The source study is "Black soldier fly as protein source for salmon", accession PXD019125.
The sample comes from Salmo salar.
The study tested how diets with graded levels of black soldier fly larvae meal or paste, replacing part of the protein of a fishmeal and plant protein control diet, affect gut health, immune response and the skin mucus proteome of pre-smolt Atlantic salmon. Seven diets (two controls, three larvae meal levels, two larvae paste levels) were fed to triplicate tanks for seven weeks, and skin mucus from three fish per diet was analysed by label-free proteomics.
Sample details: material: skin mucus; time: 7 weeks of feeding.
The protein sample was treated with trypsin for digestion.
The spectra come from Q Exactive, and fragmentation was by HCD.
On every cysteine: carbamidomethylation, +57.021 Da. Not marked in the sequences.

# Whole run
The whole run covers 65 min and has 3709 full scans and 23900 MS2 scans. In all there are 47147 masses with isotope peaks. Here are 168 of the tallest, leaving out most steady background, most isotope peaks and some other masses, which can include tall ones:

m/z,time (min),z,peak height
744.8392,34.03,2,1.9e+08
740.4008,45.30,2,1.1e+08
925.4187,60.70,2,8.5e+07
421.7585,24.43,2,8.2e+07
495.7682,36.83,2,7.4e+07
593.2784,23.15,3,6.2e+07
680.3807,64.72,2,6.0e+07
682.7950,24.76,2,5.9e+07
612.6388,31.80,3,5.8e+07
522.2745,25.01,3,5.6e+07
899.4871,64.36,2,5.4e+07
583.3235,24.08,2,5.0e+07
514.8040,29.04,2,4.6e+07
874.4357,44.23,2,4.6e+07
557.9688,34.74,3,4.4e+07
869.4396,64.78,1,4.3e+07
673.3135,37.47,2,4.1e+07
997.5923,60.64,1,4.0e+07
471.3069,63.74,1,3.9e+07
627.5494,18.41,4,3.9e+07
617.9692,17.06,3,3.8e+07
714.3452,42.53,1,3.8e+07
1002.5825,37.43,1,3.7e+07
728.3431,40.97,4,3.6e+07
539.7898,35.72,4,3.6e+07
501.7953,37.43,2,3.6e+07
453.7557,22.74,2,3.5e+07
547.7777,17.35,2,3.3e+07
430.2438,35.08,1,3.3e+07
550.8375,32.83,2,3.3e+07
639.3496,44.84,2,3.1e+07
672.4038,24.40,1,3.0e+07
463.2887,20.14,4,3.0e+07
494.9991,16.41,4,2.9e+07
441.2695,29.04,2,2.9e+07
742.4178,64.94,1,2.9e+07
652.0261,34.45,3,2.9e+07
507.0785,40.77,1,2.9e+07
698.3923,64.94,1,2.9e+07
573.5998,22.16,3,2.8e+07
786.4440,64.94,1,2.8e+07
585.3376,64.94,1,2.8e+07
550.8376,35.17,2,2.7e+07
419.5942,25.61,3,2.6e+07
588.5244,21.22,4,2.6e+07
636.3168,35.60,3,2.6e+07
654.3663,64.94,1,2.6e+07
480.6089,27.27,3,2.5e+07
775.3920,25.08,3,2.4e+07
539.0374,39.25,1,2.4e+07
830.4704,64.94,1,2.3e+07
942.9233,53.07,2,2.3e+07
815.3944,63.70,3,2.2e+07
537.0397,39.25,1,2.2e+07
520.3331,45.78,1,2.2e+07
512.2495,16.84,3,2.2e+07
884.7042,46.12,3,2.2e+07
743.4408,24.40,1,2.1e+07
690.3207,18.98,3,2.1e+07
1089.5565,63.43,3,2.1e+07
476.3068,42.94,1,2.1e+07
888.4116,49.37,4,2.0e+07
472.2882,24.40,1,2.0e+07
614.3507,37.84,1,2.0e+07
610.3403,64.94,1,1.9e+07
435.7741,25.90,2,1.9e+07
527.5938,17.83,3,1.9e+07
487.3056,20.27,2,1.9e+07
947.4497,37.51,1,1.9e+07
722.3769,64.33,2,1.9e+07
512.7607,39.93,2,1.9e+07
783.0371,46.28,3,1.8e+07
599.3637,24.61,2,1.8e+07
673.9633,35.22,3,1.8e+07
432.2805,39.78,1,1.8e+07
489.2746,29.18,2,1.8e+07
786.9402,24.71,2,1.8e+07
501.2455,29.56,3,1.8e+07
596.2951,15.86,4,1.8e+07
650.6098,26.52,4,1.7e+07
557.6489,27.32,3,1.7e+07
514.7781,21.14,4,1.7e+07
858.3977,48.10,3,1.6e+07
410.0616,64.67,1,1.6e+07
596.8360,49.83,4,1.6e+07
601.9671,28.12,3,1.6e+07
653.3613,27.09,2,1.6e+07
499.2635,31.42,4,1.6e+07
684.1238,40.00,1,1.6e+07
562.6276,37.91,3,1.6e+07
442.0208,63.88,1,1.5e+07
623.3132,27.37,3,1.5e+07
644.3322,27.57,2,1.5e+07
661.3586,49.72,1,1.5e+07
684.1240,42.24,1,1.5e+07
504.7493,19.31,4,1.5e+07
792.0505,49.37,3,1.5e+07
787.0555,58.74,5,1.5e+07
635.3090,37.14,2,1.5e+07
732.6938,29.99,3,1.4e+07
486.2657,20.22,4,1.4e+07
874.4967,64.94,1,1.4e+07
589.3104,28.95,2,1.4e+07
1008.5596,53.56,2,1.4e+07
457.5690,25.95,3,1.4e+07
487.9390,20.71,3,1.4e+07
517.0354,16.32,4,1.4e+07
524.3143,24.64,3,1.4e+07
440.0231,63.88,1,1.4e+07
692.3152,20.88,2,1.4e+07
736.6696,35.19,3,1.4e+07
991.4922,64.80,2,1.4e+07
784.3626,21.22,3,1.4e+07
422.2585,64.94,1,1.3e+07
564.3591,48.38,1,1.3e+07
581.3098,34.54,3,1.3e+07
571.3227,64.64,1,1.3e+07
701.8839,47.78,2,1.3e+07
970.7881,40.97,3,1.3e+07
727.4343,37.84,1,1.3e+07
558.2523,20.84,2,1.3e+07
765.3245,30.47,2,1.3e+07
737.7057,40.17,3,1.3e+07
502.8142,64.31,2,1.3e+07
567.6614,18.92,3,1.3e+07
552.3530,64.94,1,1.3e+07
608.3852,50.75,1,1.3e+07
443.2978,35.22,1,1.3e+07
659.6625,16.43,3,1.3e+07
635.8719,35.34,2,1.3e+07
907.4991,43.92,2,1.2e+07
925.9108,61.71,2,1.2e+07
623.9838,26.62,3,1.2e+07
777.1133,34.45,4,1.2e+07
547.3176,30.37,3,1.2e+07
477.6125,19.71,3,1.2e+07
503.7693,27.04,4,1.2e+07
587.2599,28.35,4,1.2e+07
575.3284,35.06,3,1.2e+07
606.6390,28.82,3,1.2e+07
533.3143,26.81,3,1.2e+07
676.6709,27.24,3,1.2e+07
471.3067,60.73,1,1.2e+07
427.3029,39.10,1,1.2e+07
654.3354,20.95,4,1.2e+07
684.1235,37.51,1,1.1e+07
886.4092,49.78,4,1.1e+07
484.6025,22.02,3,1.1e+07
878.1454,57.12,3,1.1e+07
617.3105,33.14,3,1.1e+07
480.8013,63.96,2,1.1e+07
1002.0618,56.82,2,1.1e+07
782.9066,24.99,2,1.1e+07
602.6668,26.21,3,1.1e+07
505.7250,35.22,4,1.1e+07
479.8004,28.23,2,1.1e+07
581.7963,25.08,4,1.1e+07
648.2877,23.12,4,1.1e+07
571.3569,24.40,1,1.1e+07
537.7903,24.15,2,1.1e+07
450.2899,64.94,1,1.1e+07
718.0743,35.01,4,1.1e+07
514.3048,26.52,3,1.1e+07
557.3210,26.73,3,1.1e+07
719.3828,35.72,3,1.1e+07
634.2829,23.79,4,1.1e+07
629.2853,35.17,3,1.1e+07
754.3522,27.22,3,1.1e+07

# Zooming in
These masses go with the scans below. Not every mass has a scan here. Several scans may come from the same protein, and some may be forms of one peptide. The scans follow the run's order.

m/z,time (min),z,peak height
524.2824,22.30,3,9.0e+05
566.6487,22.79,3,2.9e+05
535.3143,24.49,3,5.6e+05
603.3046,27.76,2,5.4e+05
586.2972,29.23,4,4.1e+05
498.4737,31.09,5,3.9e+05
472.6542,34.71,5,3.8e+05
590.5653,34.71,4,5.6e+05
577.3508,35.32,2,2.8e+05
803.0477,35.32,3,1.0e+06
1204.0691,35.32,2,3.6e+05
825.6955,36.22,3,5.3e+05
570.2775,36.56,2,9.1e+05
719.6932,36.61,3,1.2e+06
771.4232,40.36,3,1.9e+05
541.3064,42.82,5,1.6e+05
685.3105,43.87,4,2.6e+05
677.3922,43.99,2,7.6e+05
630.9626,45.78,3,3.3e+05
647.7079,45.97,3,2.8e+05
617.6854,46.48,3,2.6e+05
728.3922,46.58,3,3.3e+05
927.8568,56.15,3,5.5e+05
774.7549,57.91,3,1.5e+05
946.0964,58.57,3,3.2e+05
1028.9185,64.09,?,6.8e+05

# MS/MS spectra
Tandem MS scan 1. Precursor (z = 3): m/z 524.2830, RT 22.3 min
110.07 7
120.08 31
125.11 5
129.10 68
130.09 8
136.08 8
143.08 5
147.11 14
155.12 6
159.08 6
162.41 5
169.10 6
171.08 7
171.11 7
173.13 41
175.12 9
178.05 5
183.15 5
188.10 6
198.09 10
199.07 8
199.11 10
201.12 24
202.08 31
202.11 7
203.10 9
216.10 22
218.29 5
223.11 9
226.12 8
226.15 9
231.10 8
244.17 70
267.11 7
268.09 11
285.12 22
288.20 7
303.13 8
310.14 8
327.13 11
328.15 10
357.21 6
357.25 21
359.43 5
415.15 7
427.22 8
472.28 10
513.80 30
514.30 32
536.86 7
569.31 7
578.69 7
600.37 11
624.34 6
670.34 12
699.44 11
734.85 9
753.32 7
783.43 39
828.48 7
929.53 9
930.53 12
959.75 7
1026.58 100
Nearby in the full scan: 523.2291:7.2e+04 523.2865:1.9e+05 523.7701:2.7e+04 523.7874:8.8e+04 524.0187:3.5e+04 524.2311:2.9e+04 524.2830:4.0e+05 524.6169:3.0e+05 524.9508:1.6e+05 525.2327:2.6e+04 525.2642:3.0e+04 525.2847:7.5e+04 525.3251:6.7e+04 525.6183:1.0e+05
Assigned peaks: 129.10 y1-H2O | 130.09 y1-NH3 | 147.11 y1 | 173.13 a2 | 201.12 b2 | 226.15 y2-H2O | 244.17 y2 | 285.12 internal-SNT-H2O | 303.13 internal-SNT | 310.14 internal-TEP-H2O | 328.15 internal-TEP | 357.25 y3 | 427.22 internal-PTEV | 472.28 y4 | 513.80 y9++ | 514.30 y9++ isotope | 569.31 y10-H2O++ | 600.37 y5 | 670.34 internal-PTEVKD | 699.44 y6 | 828.48 y7 | 929.53 y8 | 1026.58 y9
Plausible peptides:
1) LSNTEPTEVKDLPK [99%]
From: Twinfilin-1 (TWF1, B5X2M7)

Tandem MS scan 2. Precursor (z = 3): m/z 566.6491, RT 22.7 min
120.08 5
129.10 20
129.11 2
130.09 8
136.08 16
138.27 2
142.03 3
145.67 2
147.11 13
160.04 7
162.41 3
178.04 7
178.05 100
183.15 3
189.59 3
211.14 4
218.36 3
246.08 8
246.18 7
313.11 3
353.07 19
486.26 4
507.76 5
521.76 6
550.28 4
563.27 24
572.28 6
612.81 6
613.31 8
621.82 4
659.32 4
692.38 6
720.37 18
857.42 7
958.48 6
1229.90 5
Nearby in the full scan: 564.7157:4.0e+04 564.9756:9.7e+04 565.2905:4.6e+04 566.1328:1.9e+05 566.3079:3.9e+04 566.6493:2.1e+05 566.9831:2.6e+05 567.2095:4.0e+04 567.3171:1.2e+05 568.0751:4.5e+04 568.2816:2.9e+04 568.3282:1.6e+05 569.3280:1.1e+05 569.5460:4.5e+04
Assigned peaks: 129.10 y1-H2O | 130.09 y1-NH3 | 136.08 Y immonium | 147.11 y1 | 246.18 y2 | 486.26 b4 | 521.76 b9++ | 563.27 b10-H2O++ | 572.28 b10++ | 612.81 b11-H2O++ | 613.31 b11-NH3++ | 621.82 b11++ | 720.37 b6 | 857.42 b7
Plausible peptides:
1) SRLEAYHGQTVPLVK [99%]
From: Adenylate kinase 2, mitochondrial (ak2, B5XCA1)

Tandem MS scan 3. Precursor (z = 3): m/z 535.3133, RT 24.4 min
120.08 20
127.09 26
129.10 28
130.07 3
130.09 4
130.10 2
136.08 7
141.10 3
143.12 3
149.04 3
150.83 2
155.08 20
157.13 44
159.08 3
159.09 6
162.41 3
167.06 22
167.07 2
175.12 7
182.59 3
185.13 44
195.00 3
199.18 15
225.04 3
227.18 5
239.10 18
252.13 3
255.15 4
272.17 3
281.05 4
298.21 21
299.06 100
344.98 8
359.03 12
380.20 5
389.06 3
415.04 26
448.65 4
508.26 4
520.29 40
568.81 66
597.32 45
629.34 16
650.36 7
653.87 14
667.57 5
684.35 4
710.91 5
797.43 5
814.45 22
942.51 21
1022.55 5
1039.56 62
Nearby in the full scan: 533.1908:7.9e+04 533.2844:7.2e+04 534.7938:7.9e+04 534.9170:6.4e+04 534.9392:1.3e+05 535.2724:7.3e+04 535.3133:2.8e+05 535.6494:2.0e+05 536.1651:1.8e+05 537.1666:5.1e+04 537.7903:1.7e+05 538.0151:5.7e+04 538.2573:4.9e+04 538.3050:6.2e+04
Assigned peaks: 127.09 internal-GP-CO | 155.08 internal-GP | 157.13 a2 | 159.08 internal-GT | 175.12 y1 | 185.13 b2 | 199.18 internal-IL-CO | 227.18 internal-IL | 252.13 internal-GPP | 255.15 y2-NH3 | 298.21 b3 | 380.20 internal-PPGAG | 520.29 y11++ | 568.81 y12++ | 597.32 y13++ | 629.34 y6 | 653.87 y14++ | 797.43 y8-NH3 | 814.45 y8 | 942.51 y10 | 1022.55 y11-NH3 | 1039.56 y11
Plausible peptides:
1) AILLGPPGAGKGTQAPR [99%]
From: Adenylate kinase 2, mitochondrial (ak2, B5XCA1)

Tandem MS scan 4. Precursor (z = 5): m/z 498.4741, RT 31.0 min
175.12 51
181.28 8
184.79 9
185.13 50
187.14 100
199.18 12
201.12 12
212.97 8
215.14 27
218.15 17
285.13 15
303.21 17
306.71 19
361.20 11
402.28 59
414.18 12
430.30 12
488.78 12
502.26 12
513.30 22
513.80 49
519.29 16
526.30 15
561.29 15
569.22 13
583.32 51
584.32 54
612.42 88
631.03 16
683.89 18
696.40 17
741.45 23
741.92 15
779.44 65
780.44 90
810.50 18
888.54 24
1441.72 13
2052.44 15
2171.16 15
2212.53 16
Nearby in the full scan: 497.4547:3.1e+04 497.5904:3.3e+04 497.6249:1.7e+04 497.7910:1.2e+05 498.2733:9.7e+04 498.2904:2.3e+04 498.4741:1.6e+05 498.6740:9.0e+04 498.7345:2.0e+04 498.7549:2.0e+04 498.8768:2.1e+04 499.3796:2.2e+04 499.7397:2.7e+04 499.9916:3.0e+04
Assigned peaks: 175.12 y1 | 303.21 y2 | 306.71 y5++ | 402.28 y3 | 414.18 internal-HFE | 513.30 y8++ | 513.80 y8++ isotope | 561.29 b10++ | 612.42 y5 | 683.89 y11++ | 741.45 y6 | 888.54 y7
Plausible peptides:
1) KISQEHSPVDLEVHFEPLVKR as its M+1 isotope [90%]
From: Serine/threonine-protein phosphatase 2A 65 kDa regulatory subunit A beta isoform (ppp2r1bb, A0ABM3DKJ3)

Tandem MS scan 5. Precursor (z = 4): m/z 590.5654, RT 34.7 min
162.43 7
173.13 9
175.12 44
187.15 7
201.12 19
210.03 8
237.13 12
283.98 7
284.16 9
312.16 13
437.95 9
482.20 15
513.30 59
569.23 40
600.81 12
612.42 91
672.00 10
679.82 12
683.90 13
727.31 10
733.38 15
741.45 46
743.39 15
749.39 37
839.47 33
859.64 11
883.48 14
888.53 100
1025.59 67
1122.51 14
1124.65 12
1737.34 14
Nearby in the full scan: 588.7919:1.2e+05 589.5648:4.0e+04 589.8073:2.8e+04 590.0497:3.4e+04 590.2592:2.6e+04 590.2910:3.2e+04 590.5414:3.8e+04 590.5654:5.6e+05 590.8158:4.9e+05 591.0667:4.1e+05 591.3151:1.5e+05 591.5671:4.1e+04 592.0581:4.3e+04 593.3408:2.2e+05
Assigned peaks: 173.13 a2 | 175.12 y1 | 201.12 b2 | 237.13 internal-VH | 284.16 internal-SPV | 312.16 b3-NH3 | 482.20 internal-SQEH | 513.30 y8++ | 612.42 y5 | 683.90 y11++ | 741.45 y6 | 749.39 y19+++ | 839.47 y14++ | 888.53 y7 | 1025.59 y8 | 1124.65 y9
Plausible peptides:
1) ISQEHSPVDLEVHFEPLVKR [99%]
From: Serine/threonine-protein phosphatase 2A 65 kDa regulatory subunit A beta isoform (ppp2r1bb, A0ABM3DKJ3)

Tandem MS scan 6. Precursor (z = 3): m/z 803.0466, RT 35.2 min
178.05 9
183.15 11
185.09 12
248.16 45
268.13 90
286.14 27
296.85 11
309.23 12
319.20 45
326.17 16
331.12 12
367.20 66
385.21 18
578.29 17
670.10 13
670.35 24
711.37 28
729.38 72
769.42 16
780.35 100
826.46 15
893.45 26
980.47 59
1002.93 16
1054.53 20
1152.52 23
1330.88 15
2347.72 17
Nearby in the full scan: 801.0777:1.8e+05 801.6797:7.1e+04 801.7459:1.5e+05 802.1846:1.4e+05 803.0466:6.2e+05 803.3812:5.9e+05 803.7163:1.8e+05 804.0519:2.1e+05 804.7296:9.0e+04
Assigned peaks: 185.09 b2 | 248.16 y2 | 268.13 b3-H2O | 286.14 b3 | 319.20 y3 | 326.17 internal-PLD | 331.12 internal-SDQ | 367.20 b4-H2O | 385.21 b4 | 578.29 y5 | 711.37 b7-H2O | 729.38 b7 | 780.35 y7 | 893.45 y8 | 980.47 y9 | 1054.53 b10 | 1152.52 y11
Plausible peptides:
1) [Acetyl]-AATVKSEPLDSNGDSLSDQMATK [99%]
From: Serine protease FAM111A (LOC106594603, A0ABM3EAC6)

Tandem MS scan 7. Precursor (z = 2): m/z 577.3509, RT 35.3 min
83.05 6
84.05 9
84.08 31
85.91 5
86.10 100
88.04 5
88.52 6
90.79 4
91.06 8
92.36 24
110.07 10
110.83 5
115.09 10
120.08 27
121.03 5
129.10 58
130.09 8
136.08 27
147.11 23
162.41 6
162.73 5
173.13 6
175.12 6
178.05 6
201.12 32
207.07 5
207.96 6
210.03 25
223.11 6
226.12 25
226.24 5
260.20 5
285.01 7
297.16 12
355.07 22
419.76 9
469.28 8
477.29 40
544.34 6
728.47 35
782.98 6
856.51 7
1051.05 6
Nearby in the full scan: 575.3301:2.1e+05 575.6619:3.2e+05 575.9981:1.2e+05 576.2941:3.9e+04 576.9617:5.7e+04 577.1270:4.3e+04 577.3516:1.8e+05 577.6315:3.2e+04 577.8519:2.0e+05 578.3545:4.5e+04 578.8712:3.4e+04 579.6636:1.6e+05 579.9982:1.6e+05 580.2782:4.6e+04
Assigned peaks: 84.05 Q-NH3 immonium | 84.08 K-NH3 immonium | 86.10 L/I immonium | 129.10 y1-H2O | 130.09 y1-NH3 | 147.11 y1 | 173.13 a2 | 201.12 b2 | 260.20 y2 | 297.16 internal-PQA | 477.29 y9++ | 544.34 y5 | 728.47 y7 | 856.51 y8
Plausible peptides:
1) ISPQALNAVIK [99%]
From: Grancalcin isoform X1 (gran, A0ABM3D1B6)

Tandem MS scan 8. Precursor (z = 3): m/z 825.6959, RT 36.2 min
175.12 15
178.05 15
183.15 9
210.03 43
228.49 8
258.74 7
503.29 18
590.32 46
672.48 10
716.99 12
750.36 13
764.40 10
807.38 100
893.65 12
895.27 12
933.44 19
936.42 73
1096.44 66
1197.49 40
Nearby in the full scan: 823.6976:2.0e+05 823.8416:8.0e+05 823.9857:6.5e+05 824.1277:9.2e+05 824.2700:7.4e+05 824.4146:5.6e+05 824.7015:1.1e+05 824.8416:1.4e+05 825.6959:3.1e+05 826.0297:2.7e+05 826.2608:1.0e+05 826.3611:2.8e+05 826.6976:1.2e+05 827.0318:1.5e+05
Assigned peaks: 175.12 y1 | 503.29 y5 | 590.32 y6 | 750.36 y7 | 807.38 y8 | 933.44 b7 | 936.42 y9 | 1096.44 y10 | 1197.49 y11
Plausible peptides:
1) [Acetyl]-TTKHEFFVDMTCEGCSGAVTR [90%]
From: Copper transport protein ATOX1 (ATOX1, B5X5H6)

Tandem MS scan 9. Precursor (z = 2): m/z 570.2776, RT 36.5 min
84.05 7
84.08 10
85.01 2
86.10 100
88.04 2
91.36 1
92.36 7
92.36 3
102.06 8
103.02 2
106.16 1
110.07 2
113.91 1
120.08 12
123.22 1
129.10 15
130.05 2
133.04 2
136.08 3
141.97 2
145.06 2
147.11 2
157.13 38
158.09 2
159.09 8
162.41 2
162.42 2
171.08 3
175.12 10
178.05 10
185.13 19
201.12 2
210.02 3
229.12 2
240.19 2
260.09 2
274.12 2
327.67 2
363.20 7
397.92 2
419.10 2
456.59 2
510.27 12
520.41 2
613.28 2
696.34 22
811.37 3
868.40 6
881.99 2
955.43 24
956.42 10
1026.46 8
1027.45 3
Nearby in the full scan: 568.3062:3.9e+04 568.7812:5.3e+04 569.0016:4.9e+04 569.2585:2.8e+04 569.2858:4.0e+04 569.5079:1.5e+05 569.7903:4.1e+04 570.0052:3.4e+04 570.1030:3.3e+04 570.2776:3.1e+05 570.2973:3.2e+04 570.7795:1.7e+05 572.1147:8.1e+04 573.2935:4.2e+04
Assigned peaks: 86.10 L/I immonium | 88.04 D immonium | 120.08 F immonium | 145.06 internal-SG | 157.13 a2 | 158.09 y1-NH3 | 159.09 W immonium | 175.12 y1 | 185.13 b2 | 260.09 internal-SGD | 363.20 y3 | 510.27 y4 | 696.34 y5 | 811.37 y6 | 868.40 y7 | 955.43 y8 | 1026.46 y9
Plausible peptides:
1) LASGDWFTSR [99%]
From: Serine/threonine-protein phosphatase 2A 65 kDa regulatory subunit A beta isoform (ppp2r1bb, A0ABM3DKJ3)

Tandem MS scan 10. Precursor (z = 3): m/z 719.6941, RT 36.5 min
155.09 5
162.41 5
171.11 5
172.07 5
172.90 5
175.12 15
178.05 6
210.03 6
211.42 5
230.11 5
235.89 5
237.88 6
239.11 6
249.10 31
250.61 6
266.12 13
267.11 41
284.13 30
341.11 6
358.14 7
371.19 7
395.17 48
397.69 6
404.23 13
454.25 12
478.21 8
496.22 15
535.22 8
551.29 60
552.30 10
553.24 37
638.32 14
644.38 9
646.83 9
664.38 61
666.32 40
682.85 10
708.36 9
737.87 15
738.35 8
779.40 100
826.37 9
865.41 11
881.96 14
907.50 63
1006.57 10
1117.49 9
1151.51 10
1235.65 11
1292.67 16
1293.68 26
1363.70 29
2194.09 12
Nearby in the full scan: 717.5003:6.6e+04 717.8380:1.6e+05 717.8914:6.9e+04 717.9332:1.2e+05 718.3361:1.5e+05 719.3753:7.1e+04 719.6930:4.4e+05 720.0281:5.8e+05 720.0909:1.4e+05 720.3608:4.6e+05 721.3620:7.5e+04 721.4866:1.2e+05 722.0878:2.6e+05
Assigned peaks: 171.11 internal-GI | 172.07 internal-GN | 175.12 y1 | 230.11 internal-QT | 239.11 a2 | 249.10 b2-H2O | 266.12 internal-HQ | 267.11 b2 | 358.14 internal-AGND | 395.17 b3 | 397.69 b7++ | 404.23 y4 | 454.25 y8++ | 478.21 b4-H2O | 496.22 b4 | 535.22 b5-H2O | 551.29 y5 | 552.30 y10-H2O++ | 553.24 b5 | 638.32 y12-NH3++ | 646.83 y12++ | 664.38 y6 | 666.32 b6 | 737.87 y14-NH3++ | 738.35 b14-H2O++ | 779.40 y7 | 865.41 b8 | 881.96 y17++ | 907.50 y8 | 1006.57 y9 | 1151.51 b11 | 1235.65 y11 | 1292.67 y12 | 1363.70 y13
Plausible peptides:
1) [Acetyl]-SHQTGIQAGNDVKDIFASAR [99%]
From: Twinfilin-1 (TWF1, B5X2M7)

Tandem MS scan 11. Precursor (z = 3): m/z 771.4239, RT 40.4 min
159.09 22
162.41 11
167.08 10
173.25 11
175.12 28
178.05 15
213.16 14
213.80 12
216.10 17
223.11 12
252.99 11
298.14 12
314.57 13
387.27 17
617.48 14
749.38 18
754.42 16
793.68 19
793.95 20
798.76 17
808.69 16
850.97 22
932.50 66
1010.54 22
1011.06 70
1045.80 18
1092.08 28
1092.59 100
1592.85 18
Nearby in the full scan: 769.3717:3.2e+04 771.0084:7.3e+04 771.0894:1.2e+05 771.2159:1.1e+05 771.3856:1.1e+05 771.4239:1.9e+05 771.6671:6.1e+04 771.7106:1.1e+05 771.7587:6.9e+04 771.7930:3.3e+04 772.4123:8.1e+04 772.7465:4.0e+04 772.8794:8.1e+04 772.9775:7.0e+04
Assigned peaks: 175.12 y1 | 387.27 y3 | 793.95 y14++ | 850.97 y15++ | 932.50 y16++ | 1010.54 y18++ | 1011.06 y18++ isotope | 1092.08 y19++ | 1092.59 y19++ isotope
Plausible peptides:
1) KYGVYNPNRVFGVTTLDIVR as its M+1 isotope [90%]
From: Malate dehydrogenase (B5DGS4)

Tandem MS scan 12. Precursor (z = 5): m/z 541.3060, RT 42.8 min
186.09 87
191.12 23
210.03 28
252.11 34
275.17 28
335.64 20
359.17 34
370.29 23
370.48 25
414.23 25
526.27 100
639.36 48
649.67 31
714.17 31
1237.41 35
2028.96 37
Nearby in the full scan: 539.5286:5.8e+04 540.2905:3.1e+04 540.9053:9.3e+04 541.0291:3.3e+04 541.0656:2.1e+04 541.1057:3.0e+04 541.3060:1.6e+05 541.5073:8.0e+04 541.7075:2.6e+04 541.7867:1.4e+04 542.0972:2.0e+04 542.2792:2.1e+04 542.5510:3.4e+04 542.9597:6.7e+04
Assigned peaks: 186.09 b2 | 252.11 internal-GGH | 275.17 y3 | 414.23 internal-KGLD | 526.27 y6 | 639.36 y7
Plausible peptides:
1) ANAFVAELKGLDPARVNVPVIGGHAGK as its M+2 isotope [60%]
From: Malate dehydrogenase (B5DGS4), if the peptide is right

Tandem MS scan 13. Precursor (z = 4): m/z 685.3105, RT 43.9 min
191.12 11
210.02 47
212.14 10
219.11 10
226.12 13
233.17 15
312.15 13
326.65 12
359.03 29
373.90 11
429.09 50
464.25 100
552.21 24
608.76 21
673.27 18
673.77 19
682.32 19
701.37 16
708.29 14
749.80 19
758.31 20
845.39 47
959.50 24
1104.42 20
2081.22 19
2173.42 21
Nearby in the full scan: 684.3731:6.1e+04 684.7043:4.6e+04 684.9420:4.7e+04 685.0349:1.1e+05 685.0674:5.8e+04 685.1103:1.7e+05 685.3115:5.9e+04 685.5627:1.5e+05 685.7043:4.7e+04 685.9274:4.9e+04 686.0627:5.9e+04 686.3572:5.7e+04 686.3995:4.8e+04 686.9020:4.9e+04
Assigned peaks: 464.25 y4 | 552.21 b9++ | 608.76 b10++ | 673.27 b11++ | 682.32 y6 | 758.31 b13-H2O++ | 845.39 y7
Plausible peptides:
1) YNHSHEGDYLESTVFIYSMPGYK as its M+1 isotope [90%]
From: Twinfilin-1 (TWF1, B5X2M7)

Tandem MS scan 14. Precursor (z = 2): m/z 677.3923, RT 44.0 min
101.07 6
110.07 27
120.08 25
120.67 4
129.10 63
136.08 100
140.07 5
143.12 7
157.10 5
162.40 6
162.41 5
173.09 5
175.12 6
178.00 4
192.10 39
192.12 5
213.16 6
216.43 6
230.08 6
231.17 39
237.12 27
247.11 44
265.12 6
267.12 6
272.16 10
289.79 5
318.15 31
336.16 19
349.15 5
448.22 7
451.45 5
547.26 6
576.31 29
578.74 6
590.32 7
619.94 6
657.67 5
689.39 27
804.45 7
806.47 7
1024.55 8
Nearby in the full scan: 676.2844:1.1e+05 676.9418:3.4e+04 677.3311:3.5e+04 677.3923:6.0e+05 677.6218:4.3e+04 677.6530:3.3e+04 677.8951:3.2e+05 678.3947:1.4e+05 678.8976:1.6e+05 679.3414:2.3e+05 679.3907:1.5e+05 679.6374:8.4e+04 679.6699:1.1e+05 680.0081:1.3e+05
Assigned peaks: 101.07 Q immonium | 129.10 internal-GV-CO | 136.08 Y immonium | 157.10 internal-GV | 173.09 internal-TA | 213.16 y2-H2O | 231.17 y2 | 237.12 a2 | 247.11 b2-H2O | 265.12 b2 | 272.16 internal-TAV | 318.15 b3-H2O | 336.16 b3 | 448.22 internal-QYGV | 1024.55 b9
Plausible peptides:
1) YTAVLKQYGVLV [99%]
From: Large ribosomal subunit protein uL13 (RL13A, C0H7C9)

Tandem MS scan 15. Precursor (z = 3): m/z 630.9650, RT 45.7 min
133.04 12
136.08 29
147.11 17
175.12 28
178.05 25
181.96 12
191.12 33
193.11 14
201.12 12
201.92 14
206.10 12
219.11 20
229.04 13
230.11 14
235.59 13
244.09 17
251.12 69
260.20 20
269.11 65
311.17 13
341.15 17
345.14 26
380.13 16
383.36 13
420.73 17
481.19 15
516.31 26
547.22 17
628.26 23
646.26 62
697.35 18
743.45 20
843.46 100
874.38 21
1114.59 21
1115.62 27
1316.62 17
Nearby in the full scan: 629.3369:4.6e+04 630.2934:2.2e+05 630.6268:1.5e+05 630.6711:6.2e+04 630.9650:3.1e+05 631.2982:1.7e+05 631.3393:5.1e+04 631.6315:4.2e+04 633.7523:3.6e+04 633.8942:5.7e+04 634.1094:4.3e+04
Assigned peaks: 133.04 C(cam) immonium | 175.12 y1 | 269.11 b2 | 380.13 b3-H2O | 420.73 y7-NH3++ | 481.19 b4-H2O | 516.31 y4 | 628.26 b5-H2O | 646.26 b5 | 743.45 y6 | 874.38 b7
Plausible peptides:
1) HMETFLDCNLNELVR [90%]
From: Proteasome subunit alpha type (PSA1, B5X959)

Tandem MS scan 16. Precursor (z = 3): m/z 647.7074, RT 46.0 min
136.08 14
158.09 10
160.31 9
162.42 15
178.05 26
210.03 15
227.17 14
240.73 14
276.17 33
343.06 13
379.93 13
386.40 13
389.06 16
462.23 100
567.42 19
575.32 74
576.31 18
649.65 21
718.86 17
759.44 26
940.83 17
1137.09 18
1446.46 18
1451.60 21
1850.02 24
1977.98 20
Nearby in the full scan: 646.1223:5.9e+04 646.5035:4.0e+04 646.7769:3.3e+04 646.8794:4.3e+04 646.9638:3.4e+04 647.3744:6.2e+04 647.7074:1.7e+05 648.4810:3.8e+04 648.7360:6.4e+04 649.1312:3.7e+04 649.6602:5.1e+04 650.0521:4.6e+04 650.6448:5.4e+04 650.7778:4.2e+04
Assigned peaks: 158.09 y1-NH3 | 227.17 b2 | 276.17 y2 | 462.23 y4 | 567.42 b5 | 575.32 y5 | 759.44 y7
Plausible peptides:
1) LLKIVIEDEQLALGETR as its M+1 isotope [90%]
From: Twinfilin-1 (TWF1, B5X2M7)

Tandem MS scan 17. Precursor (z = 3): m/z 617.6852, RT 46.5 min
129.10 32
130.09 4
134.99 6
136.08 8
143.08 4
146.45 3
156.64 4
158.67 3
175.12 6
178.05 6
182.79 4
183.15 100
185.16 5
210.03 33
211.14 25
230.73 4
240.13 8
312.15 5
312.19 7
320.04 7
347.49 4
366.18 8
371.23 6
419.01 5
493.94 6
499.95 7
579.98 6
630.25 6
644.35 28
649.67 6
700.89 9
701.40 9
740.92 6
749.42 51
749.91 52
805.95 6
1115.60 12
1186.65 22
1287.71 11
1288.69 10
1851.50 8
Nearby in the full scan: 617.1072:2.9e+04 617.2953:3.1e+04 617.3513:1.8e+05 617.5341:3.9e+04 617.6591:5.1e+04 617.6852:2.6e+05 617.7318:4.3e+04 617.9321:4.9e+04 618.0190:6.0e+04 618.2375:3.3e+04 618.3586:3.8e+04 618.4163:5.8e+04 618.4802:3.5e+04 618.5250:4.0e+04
Assigned peaks: 129.10 y1-H2O | 130.09 y1-NH3 | 143.08 b2 | 240.13 b3 | 312.19 internal-PLT | 371.23 y3-NH3 | 644.35 y11++ | 700.89 y12++ | 701.40 y12++ isotope | 749.42 y13++ | 805.95 y14++ | 1115.60 y9 | 1186.65 y10 | 1287.71 y11 | 1288.69 b13-H2O
Plausible peptides:
1) AAPLPLTAAEEELRQIK as its M+1 isotope [90%]
From: Twinfilin-1 (TWF1, B5X2M7)

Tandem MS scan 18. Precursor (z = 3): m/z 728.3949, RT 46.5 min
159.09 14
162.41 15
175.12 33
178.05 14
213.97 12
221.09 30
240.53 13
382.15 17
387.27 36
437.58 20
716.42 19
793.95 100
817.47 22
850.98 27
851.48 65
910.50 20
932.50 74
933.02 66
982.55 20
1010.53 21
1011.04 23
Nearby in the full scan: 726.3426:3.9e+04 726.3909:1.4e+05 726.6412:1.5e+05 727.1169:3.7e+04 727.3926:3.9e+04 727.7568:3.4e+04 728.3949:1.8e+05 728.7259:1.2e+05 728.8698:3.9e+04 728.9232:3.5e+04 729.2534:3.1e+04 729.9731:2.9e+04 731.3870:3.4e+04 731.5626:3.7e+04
Assigned peaks: 175.12 y1 | 221.09 b2 | 387.27 y3 | 716.42 y6 | 793.95 y14++ | 817.47 y7 | 850.98 y15++ | 932.50 y16++
Plausible peptides:
1) YGVYNPNRVFGVTTLDIVR [90%]
From: Malate dehydrogenase (B5DGS4)

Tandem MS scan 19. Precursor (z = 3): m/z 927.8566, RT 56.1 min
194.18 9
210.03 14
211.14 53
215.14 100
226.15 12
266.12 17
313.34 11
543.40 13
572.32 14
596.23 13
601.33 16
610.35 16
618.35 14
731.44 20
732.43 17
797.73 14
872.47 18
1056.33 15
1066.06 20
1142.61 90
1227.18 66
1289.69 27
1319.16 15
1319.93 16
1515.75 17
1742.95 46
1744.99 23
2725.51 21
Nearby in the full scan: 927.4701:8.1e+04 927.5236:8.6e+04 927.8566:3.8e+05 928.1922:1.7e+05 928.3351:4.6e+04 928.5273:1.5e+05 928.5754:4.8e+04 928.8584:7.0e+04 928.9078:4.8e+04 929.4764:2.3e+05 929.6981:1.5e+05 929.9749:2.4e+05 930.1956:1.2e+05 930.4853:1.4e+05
Assigned peaks: 211.14 internal-IP | 215.14 b2 | 226.15 internal-PK | 601.33 y6-NH3 | 610.35 internal-PLISQA | 618.35 y6 | 731.44 y7 | 1142.61 y11 | 1227.18 y23++ | 1289.69 y12 | 1742.95 y16
Plausible peptides:
1) TIIPLISQATPKVEFPADQLSALTAR as its M+1 isotope [90%]
From: Malate dehydrogenase (B5DGS4)

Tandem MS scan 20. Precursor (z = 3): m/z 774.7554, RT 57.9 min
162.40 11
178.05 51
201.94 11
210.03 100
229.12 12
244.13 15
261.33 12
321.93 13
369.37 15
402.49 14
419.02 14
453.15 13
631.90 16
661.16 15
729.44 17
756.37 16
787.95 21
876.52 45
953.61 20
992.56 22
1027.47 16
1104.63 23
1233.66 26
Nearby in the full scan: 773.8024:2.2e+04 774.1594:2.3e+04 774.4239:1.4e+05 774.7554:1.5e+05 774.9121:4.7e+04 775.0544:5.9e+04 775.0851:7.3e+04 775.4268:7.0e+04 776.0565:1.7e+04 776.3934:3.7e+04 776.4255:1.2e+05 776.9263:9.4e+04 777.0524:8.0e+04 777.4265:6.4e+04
Assigned peaks: 244.13 b2 | 876.52 y7 | 1104.63 y9 | 1233.66 y10
Plausible peptides:
1) DKQVNYVQLEIDFAKELIR as its M+1 isotope [60%]
From: Twinfilin-1 (TWF1, B5X2M7), if the peptide is right

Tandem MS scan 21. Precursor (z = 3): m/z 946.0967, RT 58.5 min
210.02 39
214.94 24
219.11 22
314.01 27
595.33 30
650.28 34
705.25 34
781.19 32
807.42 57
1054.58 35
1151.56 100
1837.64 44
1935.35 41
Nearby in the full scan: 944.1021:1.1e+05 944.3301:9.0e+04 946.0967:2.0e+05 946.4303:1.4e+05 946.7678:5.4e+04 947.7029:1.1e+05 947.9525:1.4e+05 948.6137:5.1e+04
Assigned peaks: 595.33 y5 | 807.42 y7 | 1151.56 y10
Plausible peptides:
1) LDSSNNQGYEWIFMAWSPDHSPVR [60%]
From: Twinfilin-1 (TWF1, B5X2M7), if the peptide is right

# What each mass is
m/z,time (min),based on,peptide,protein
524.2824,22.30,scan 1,LSNTEPTEVKDLPK,TWF1
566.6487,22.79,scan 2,SRLEAYHGQTVPLVK,ak2
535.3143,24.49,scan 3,AILLGPPGAGKGTQAPR,ak2
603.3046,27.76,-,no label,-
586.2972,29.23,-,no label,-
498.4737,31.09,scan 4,KISQEHSPVDLEVHFEPLVKR as its M+1 isotope,ppp2r1bb
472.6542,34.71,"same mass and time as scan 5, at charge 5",ISQEHSPVDLEVHFEPLVKR,ppp2r1bb
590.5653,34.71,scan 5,ISQEHSPVDLEVHFEPLVKR,ppp2r1bb
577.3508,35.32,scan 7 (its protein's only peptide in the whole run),ISPQALNAVIK,gran (rests on one peptide)
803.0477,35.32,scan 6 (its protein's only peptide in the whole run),[Acetyl]-AATVKSEPLDSNGDSLSDQMATK,Serine protease FAM111A (A0ABM3EAC6) (rests on one peptide)
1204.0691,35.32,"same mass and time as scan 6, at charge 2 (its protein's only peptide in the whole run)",[Acetyl]-AATVKSEPLDSNGDSLSDQMATK,Serine protease FAM111A (A0ABM3EAC6) (rests on one peptide)
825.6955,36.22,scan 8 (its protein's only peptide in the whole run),[Acetyl]-TTKHEFFVDMTCEGCSGAVTR,ATOX1 (rests on one peptide)
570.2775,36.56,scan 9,LASGDWFTSR,ppp2r1bb
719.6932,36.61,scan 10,[Acetyl]-SHQTGIQAGNDVKDIFASAR,TWF1
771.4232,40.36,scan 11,KYGVYNPNRVFGVTTLDIVR as its M+1 isotope,Malate dehydrogenase (B5DGS4)
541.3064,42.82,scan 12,ANAFVAELKGLDPARVNVPVIGGHAGK as its M+2 isotope (uncertain),"Malate dehydrogenase (B5DGS4), if the peptide is right"
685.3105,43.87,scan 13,YNHSHEGDYLESTVFIYSMPGYK as its M+1 isotope,TWF1
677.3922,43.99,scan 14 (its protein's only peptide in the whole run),YTAVLKQYGVLV,RL13A (rests on one peptide)
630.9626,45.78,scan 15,HMETFLDCNLNELVR,PSA1
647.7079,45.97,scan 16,LLKIVIEDEQLALGETR as its M+1 isotope,TWF1
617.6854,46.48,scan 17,AAPLPLTAAEEELRQIK as its M+1 isotope,TWF1
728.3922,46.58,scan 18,YGVYNPNRVFGVTTLDIVR,Malate dehydrogenase (B5DGS4)
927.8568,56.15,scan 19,TIIPLISQATPKVEFPADQLSALTAR as its M+1 isotope,Malate dehydrogenase (B5DGS4)
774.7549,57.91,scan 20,DKQVNYVQLEIDFAKELIR as its M+1 isotope (uncertain),"TWF1, if the peptide is right"
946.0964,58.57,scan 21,LDSSNNQGYEWIFMAWSPDHSPVR (uncertain),"TWF1, if the peptide is right"
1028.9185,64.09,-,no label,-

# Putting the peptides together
- Scans 1, 10, 13, 16 and 17: 5 peptides of Twinfilin-1 (TWF1, B5X2M7). These scans cover residues 2-21, 28-44, 143-159, 215-228 and 242-264 of its 350 residues. Scans 20 and 21 may belong here too.
- Scans 2 and 3: 2 peptides of Adenylate kinase 2, mitochondrial (ak2, B5XCA1). These scans cover residues 20-36 and 187-201 of its 238 residues.
- Scans 4, 5 and 9: 3 peptides of Serine/threonine-protein phosphatase 2A 65 kDa regulatory subunit A beta isoform (ppp2r1bb, A0ABM3DKJ3). These scans cover residues 120-150 of its 595 residues.
- Scans 11, 18 and 19: 3 peptides of Malate dehydrogenase (B5DGS4). These scans cover residues 157-176 and 204-229 of its 338 residues. Scan 12 may belong here too.